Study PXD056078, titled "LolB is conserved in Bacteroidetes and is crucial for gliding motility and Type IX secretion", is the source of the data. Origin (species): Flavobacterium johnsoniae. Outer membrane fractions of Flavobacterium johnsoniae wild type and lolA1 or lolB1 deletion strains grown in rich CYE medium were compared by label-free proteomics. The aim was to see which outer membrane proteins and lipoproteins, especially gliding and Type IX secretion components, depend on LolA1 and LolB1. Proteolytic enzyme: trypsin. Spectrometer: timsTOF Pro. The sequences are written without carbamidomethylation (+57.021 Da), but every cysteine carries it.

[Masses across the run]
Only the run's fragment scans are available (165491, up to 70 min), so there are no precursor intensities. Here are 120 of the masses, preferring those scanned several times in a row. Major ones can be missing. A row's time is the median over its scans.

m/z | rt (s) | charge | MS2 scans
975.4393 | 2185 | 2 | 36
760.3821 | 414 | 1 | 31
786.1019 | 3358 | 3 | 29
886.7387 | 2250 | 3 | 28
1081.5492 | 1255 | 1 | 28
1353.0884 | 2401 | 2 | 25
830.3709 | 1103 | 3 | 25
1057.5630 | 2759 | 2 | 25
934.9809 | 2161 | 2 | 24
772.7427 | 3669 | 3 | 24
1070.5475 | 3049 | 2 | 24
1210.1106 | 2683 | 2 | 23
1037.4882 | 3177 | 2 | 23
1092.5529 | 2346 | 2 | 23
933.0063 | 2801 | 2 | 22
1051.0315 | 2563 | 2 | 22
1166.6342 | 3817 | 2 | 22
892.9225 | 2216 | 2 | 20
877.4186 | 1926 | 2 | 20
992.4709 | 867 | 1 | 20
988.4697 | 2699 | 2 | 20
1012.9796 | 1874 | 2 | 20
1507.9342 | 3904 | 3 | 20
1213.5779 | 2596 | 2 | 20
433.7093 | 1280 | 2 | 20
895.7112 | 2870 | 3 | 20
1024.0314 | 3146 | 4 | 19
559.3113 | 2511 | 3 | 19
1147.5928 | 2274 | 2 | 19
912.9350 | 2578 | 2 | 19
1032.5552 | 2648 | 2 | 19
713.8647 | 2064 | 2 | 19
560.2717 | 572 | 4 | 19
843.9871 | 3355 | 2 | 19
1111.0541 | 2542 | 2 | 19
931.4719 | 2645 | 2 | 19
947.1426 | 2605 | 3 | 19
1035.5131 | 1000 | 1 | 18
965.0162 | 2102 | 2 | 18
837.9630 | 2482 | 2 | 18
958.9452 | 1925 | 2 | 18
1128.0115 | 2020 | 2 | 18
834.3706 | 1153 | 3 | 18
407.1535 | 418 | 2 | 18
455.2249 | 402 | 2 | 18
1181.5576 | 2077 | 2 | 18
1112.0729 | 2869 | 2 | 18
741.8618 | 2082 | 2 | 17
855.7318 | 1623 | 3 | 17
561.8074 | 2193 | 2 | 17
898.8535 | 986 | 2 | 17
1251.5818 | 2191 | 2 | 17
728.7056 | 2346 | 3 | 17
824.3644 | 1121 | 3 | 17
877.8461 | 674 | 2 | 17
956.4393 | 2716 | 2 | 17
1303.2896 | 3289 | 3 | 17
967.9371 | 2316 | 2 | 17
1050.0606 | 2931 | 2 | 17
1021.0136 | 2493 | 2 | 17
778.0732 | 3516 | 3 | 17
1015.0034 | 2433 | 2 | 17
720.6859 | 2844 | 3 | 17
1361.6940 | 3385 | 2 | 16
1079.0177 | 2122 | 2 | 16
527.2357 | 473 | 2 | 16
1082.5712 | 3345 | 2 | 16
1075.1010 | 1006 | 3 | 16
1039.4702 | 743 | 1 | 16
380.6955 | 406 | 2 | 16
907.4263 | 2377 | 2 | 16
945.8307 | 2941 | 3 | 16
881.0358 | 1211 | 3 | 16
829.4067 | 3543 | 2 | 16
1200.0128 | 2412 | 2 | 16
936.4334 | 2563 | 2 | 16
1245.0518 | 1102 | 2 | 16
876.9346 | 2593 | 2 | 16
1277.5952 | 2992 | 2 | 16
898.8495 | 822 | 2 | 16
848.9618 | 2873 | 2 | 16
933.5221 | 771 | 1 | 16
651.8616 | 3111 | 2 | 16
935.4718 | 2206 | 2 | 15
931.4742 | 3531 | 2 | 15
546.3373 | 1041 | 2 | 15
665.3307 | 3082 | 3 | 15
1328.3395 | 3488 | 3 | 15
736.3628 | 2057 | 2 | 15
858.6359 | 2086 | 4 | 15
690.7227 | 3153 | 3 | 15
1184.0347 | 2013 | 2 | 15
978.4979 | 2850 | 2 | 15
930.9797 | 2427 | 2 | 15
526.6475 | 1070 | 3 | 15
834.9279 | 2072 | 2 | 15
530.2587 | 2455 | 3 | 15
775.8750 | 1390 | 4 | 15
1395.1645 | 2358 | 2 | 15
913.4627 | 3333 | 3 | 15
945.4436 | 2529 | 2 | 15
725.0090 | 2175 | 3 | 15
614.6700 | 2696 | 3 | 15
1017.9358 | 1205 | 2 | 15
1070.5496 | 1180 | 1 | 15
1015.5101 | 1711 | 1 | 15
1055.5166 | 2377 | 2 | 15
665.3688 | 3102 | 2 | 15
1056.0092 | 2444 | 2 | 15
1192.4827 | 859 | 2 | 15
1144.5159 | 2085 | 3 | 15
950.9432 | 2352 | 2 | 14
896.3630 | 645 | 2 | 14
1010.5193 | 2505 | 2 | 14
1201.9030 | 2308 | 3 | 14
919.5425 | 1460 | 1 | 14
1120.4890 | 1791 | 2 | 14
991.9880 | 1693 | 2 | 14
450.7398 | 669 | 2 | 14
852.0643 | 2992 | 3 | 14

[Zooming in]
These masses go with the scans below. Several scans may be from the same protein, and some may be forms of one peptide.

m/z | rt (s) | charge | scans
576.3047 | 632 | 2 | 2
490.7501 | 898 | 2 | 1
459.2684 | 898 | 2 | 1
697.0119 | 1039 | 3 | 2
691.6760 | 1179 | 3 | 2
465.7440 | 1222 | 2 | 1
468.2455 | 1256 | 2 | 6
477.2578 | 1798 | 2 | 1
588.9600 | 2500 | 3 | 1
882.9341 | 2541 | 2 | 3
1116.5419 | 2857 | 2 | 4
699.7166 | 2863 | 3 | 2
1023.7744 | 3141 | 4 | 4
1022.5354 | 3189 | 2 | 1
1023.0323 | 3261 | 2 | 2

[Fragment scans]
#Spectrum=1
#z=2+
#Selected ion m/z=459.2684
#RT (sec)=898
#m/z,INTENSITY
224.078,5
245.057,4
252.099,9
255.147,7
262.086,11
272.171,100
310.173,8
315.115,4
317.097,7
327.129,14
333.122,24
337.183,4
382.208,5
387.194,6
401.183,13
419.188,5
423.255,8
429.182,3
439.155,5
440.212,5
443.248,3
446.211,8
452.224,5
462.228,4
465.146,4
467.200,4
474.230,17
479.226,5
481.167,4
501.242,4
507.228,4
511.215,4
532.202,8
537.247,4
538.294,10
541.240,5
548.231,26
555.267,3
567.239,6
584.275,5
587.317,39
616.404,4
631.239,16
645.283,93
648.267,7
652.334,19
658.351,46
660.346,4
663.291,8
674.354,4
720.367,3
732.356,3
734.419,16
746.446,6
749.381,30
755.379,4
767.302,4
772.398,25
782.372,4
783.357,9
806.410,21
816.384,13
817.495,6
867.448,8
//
Fragment annotation: -
Call: unknown
Seems to contain ions of: M(+15.99)NALSDPR [z=2] - 262.086 [b2], 272.171 [y2], 333.122 [b3], 474.230 [y4], 587.317 [y5], 648.267 [b6], 658.351 [y6], 772.398 [y7]

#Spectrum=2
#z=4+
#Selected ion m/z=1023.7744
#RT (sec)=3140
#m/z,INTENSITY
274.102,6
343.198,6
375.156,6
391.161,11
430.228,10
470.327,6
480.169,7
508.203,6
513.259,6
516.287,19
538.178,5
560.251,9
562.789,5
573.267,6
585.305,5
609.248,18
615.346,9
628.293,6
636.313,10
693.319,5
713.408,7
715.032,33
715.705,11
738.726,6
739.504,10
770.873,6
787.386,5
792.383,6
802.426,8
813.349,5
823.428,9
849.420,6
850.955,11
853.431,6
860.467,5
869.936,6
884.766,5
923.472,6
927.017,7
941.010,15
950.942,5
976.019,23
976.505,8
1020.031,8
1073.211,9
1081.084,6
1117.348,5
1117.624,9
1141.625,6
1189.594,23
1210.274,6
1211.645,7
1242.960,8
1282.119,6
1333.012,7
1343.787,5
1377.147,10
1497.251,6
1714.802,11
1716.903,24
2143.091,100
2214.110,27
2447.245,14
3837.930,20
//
Fragment annotation: -
Call: none found

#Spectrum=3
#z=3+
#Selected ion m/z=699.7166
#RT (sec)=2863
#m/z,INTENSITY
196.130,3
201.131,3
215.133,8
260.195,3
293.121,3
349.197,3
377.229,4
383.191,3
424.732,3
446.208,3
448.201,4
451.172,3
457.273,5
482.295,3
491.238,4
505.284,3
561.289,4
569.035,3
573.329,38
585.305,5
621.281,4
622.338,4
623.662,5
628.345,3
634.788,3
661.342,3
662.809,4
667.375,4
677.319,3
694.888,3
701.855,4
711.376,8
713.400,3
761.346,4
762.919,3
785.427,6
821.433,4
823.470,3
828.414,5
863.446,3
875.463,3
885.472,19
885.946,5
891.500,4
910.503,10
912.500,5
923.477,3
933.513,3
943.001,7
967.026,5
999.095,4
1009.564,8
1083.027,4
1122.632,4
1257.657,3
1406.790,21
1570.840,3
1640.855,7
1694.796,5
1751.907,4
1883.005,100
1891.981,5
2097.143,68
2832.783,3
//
Fragment annotation: 260.195 [y2], 573.329 [y5], 823.470 [y7], 910.503 [y8], 1009.564 [y9], 505.284 [y9(2+)], 1122.632 [y10], 1406.790 [y12], 785.427 [y13(2+)], 1640.855 [y14], 885.472 [y15(2+)], 1883.005 [y16], 628.345 [y16(3+)], 457.273 [b4], 828.414 [b7], 762.919 [b13(2+)], 694.888 [y12-H2O(2+)], 1751.907 [y15-H2O], 967.026 [b17-H2O(2+)], 2097.143 [precursor], 448.201 [int(YHF)]
Call: TIIEAYHFLVSIHPDTIK - almost certain, 99%
Source protein: DnaJ domain-containing protein (SAMN05444388_10799, A0A1M6YBL3)

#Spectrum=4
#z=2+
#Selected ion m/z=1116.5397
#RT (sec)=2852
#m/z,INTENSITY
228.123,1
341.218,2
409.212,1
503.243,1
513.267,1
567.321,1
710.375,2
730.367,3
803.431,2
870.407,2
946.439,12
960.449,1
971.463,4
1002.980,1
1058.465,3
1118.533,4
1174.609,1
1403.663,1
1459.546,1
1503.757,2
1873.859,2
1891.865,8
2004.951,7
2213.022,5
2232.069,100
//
Fragment annotation: 409.212 [y3], 710.375 [y6], 870.407 [y7], 971.463 [y8], 1058.465 [y9], 1891.865 [y16], 946.439 [y16(2+)], 2004.951 [y17], 1002.980 [y17(2+)], 341.218 [b3], 567.321 [b5], 730.367 [b6], 960.449 [b8], 1174.609 [b10], 1873.859 [y16-H2O], 2232.069 [precursor]
Call: LNLPEYTETISTCSITDFK - almost certain, 99%
Source protein: DnaJ domain-containing protein (SAMN05444388_10799, A0A1M6YBL3)

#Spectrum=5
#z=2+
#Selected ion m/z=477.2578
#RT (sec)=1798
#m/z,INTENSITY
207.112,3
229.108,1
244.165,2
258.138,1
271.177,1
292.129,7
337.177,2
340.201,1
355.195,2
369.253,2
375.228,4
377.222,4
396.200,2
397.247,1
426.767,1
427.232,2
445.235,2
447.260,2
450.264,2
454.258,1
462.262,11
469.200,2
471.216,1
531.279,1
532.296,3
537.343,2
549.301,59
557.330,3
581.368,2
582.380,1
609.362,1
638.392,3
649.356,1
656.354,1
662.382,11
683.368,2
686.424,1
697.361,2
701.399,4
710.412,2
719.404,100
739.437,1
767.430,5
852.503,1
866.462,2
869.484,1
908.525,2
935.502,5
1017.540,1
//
Fragment annotation: 375.228 [y3], 462.262 [y4], 549.301 [y5], 662.382 [y6], 719.404 [y7], 866.462 [y8], 292.129 [b3], 271.177 [y2-NH3], 445.235 [y4-NH3], 531.279 [y5-H2O], 701.399 [y7-H2O], 207.112 [a2]
Call: SFGISSSLR - almost certain, 99%
Source protein: Sulphur transport domain-containing protein (SAMN05444388_102453, A0A1M5JBU0)

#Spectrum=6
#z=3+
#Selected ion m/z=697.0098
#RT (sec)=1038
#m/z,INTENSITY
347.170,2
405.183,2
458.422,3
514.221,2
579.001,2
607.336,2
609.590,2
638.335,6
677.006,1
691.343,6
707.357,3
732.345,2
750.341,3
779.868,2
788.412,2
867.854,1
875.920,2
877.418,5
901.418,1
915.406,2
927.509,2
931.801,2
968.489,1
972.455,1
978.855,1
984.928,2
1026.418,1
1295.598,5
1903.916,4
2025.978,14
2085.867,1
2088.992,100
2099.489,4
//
Fragment annotation: 788.412 [y8], 638.335 [y12(2+)], 1903.916 [y17], 1026.418 [b9], 915.406 [b17(2+)], 2088.992 [precursor]
Call: NAM(+15.99)KESHPDKFVGDEAGLK - highly likely, 90%
Source protein: DnaJ domain-containing protein (SAMN05444388_10799, A0A1M6YBL3)

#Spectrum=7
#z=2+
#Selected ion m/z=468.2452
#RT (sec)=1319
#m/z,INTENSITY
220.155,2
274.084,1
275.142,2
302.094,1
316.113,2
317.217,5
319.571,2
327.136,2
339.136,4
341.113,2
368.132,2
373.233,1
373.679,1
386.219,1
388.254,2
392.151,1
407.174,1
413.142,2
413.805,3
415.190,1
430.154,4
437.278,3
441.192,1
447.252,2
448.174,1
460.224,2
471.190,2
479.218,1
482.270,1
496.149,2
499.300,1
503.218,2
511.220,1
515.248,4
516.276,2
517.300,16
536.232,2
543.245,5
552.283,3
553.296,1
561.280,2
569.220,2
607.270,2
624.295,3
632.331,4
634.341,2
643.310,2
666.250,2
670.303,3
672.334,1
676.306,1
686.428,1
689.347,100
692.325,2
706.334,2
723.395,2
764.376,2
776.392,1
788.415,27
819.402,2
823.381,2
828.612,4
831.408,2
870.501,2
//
Fragment annotation: 317.217 [y3], 388.254 [y4], 517.300 [y5], 632.331 [y6], 689.347 [y7], 788.415 [y8], 676.306 [b7], 316.113 [int(DEA)]
Call: FVGDEAGLK - almost certain, 99%
Source protein: DnaJ domain-containing protein (SAMN05444388_10799, A0A1M6YBL3)

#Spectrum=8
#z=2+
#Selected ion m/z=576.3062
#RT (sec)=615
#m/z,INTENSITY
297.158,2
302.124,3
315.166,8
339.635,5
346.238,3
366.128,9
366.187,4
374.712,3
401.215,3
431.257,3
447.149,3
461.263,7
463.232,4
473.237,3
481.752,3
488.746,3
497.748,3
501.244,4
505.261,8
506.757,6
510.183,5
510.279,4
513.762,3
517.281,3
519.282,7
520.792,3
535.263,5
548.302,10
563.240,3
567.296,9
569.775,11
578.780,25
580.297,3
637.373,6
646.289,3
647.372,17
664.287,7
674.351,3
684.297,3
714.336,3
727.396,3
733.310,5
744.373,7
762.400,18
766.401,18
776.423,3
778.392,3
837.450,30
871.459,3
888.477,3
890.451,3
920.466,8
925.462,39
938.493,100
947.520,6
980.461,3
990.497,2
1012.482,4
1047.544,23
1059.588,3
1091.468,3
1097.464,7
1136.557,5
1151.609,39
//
Fragment annotation: 637.373 [y5], 766.401 [y6], 837.450 [y7], 938.493 [y8], 519.282 [y9(2+)], 315.166 [b3], 714.336 [b7], 920.466 [y8-H2O], 510.279 [y9-H2O(2+)], 297.158 [b3-H2O], 567.296 [precursor-H2O(2+)], 1151.609 [precursor]
Call: NVTAEQAYKK - almost certain, 99%
Source protein: Uncharacterized damage-inducible protein DinB (Forms a four-helix bundle) (SAMN05444388_102491, A0A1M5JE78)

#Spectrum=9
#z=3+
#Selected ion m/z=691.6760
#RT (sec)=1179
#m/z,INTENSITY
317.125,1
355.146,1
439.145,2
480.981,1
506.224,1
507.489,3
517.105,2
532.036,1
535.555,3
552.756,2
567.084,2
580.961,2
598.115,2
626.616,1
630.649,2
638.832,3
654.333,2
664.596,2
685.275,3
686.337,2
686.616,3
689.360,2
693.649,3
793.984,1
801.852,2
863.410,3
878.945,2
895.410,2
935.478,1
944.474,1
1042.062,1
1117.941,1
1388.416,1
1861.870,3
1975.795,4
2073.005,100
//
Fragment annotation: 689.360 [y7], 935.478 [y9], 878.945 [y16(2+)], 944.474 [y17(2+)], 317.125 [b3], 895.410 [b8], 2073.005 [precursor]
Call: NAMKESHPDKFVGDEAGLK - highly likely, 90%
Source protein: DnaJ domain-containing protein (SAMN05444388_10799, A0A1M6YBL3)

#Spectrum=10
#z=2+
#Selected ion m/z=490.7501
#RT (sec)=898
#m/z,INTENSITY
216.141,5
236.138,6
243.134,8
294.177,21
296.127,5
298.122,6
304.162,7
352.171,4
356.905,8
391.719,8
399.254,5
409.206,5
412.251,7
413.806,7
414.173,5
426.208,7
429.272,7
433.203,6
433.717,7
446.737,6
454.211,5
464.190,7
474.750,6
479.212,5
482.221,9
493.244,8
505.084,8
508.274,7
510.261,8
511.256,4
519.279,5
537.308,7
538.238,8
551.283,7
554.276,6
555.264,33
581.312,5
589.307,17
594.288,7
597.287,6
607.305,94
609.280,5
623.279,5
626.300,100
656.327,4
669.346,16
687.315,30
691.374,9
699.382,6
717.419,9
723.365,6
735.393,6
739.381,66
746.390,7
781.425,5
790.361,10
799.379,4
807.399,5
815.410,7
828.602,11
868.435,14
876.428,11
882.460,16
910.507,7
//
Fragment annotation: 294.177 [y2], 409.206 [y3], 510.261 [y4], 607.305 [y5], 304.162 [y5(2+)], 735.393 [y6], 433.717 [y7(2+)], 687.315 [b6], 589.307 [y5-H2O], 454.211 [b4-NH3], 554.276 [b5-H2O], 555.264 [b5-NH3]
Call: NMKPTDFK - almost certain, 99%
Source protein: Transcriptional regulator, AraC family (SAMN05444388_103168, A0A1M5KQ39)

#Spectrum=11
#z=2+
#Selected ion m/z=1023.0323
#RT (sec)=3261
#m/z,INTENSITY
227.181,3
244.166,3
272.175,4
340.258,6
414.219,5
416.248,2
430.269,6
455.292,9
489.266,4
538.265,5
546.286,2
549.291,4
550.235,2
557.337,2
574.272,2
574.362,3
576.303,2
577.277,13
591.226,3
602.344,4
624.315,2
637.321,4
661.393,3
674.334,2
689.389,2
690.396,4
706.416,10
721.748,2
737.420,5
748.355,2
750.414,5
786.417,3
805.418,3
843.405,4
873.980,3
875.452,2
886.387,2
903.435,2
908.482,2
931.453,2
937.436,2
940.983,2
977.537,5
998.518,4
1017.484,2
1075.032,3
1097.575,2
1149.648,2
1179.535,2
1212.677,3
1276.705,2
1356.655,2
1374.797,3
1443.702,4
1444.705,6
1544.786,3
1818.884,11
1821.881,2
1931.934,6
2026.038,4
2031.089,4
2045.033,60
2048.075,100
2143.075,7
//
Fragment annotation: 244.166 [y2], 430.269 [y4], 706.416 [y6], 998.518 [y8], 1097.575 [y9], 549.291 [y9(2+)], 1356.655 [y12], 1443.702 [y13], 1818.884 [y16], 1931.934 [y17], 340.258 [b3], 455.292 [b4], 602.344 [b5], 689.389 [b6], 786.417 [b7-H2O], 931.453 [b9-NH3], 574.362 [a5], 661.393 [a6], 1444.705 [y13 13C]
Call: LIIDFSN(+0.98)GSVYEYISVPK - highly likely, 95%
Source protein: DnaJ domain-containing protein (SAMN05444388_10799, A0A1M6YBL3)

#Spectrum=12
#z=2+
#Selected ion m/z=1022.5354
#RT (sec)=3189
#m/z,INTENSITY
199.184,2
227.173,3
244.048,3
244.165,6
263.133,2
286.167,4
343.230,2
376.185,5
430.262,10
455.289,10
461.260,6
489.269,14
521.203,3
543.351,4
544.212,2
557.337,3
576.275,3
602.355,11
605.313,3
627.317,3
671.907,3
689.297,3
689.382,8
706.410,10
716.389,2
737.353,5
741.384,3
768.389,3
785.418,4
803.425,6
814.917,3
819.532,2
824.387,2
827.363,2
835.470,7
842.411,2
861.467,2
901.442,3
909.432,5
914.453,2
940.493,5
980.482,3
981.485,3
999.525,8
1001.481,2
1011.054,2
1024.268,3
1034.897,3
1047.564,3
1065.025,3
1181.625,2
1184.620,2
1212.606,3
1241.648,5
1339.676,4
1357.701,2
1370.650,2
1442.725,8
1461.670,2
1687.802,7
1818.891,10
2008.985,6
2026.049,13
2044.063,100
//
Against scan 11, this peptide measures about 0.99 Da lighter. Recurring here: that scan's b4, b5, b6, y2, y4 and y6. Moved by the same mass: scan 11's y13 to 1442.725.
Fragment annotation: 244.165 [y2], 343.230 [y3], 430.262 [y4], 543.351 [y5], 706.410 [y6], 835.470 [y7], 1184.620 [y10], 1241.648 [y11], 1442.725 [y13], 227.173 [b2], 455.289 [b4], 602.355 [b5], 689.382 [b6], 803.425 [b7], 981.485 [y8-NH3], 1687.802 [y15-NH3], 785.418 [b7-H2O], 199.184 [a2], 2044.063 [precursor], 376.185 [int(IDF)], 489.269 [int(IIDF)]
Call: LIIDFSNGSVYEYISVPK - almost certain, 99%
Source protein: DnaJ domain-containing protein (SAMN05444388_10799, A0A1M6YBL3)

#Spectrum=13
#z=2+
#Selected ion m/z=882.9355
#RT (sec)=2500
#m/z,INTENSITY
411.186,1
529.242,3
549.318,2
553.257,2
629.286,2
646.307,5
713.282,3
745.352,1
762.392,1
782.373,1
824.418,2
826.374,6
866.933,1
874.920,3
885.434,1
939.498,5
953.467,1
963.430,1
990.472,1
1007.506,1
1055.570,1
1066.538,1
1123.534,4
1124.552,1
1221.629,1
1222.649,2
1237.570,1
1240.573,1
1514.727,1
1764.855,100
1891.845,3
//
Fragment annotation: 939.498 [y8], 1514.727 [y13], 411.186 [b3], 553.257 [b5], 713.282 [b6], 826.374 [b7], 1237.570 [b11], 824.418 [y7-H2O], 1764.855 [precursor]
Call: HICAACIPSNISFFK - highly likely, 90%
Source protein: Sulphur transport domain-containing protein (SAMN05444388_102453, A0A1M5JBU0)

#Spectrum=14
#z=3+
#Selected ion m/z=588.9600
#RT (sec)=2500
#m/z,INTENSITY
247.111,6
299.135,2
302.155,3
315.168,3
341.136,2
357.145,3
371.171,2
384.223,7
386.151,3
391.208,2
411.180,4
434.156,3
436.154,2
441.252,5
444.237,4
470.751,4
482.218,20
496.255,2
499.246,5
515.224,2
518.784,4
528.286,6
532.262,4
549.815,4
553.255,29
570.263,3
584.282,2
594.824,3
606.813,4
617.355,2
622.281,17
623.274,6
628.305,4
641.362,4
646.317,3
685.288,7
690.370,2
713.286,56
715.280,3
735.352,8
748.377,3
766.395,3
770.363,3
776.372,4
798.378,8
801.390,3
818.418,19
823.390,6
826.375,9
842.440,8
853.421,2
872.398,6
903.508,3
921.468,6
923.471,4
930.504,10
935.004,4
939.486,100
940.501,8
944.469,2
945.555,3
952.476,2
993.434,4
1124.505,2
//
The same neutral mass as scan 13, at another charge and at about the same time. The peaks in common include that scan's b3, b5, b6, b7 and y8.
Fragment annotation: 441.252 [y3], 528.286 [y4], 641.362 [y5], 842.440 [y7], 939.486 [y8], 606.813 [y10(2+)], 411.180 [b3], 482.218 [b4], 553.255 [b5], 713.286 [b6], 357.145 [b6(2+)], 826.375 [b7], 1124.505 [b10], 921.468 [y8-H2O], 685.288 [a6], 798.378 [a7], 299.135 [int(PSN)], 315.168 [int(SNI)], 646.317 [int(PSNISF)]
Call: HICAACIPSNISFFK - almost certain, 99%
Source protein: Sulphur transport domain-containing protein (SAMN05444388_102453, A0A1M5JBU0)

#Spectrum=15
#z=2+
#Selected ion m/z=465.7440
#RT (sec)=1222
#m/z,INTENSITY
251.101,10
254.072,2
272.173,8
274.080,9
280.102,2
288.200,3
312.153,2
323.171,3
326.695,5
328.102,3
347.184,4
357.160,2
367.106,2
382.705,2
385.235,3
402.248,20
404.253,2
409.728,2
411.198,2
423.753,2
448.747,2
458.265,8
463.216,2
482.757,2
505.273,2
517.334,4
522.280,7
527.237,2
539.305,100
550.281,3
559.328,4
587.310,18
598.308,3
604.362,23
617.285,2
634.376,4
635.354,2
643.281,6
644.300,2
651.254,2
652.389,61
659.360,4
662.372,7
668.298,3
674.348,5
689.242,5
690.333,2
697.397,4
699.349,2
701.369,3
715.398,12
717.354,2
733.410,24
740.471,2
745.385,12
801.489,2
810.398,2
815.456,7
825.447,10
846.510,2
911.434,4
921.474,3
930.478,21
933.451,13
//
Fragment annotation: 288.200 [y2], 402.248 [y3], 539.305 [y4], 652.389 [y5], 326.695 [y5(2+)], 815.456 [y6], 643.281 [b5], 522.280 [y4-NH3], 635.354 [y5-NH3], 251.101 [a2], 930.478 [precursor]
Call: DYIHNLR - almost certain, 99%
Source protein: Transcriptional regulator, AraC family (SAMN05444388_103168, A0A1M5KQ39)

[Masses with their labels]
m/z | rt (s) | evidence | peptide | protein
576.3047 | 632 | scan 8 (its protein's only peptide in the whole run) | NVTAEQAYKK | Uncharacterized damage-inducible protein DinB (Forms a four-helix bundle) (A0A1M5JE78) (rests on one peptide)
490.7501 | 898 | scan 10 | NMKPTDFK | Transcriptional regulator, AraC family (A0A1M5KQ39)
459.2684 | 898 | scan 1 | unknown | -
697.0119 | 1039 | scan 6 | NAM(+15.99)KESHPDKFVGDEAGLK | DnaJ domain-containing protein (A0A1M6YBL3)
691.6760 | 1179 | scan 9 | NAMKESHPDKFVGDEAGLK | DnaJ domain-containing protein (A0A1M6YBL3)
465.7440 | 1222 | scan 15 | DYIHNLR | Transcriptional regulator, AraC family (A0A1M5KQ39)
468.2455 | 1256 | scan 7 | FVGDEAGLK | DnaJ domain-containing protein (A0A1M6YBL3)
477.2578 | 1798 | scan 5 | SFGISSSLR | Sulphur transport domain-containing protein (A0A1M5JBU0)
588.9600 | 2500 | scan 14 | HICAACIPSNISFFK | Sulphur transport domain-containing protein (A0A1M5JBU0)
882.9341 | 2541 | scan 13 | HICAACIPSNISFFK | Sulphur transport domain-containing protein (A0A1M5JBU0)
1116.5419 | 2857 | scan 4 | LNLPEYTETISTCSITDFK | DnaJ domain-containing protein (A0A1M6YBL3)
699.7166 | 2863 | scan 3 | TIIEAYHFLVSIHPDTIK | DnaJ domain-containing protein (A0A1M6YBL3)
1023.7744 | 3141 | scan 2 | unknown | -
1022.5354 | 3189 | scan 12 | LIIDFSNGSVYEYISVPK | DnaJ domain-containing protein (A0A1M6YBL3)
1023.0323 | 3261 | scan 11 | LIIDFSN(+0.98)GSVYEYISVPK | DnaJ domain-containing protein (A0A1M6YBL3)

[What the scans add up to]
- Scans 3, 4, 6, 7, 9, 11 and 12: 5 peptides of DnaJ domain-containing protein (SAMN05444388_10799, A0A1M6YBL3). These scans cover residues 28-46, 54-90 and 96-113 of its 146 residues.
- Scans 5, 13 and 14: 2 peptides of Sulphur transport domain-containing protein (SAMN05444388_102453, A0A1M5JBU0). These scans cover residues 34-57 of its 189 residues.
- Scans 10 and 15: 2 peptides of Transcriptional regulator, AraC family (SAMN05444388_103168, A0A1M5KQ39). These scans cover residues 223-229 and 268-275 of its 277 residues.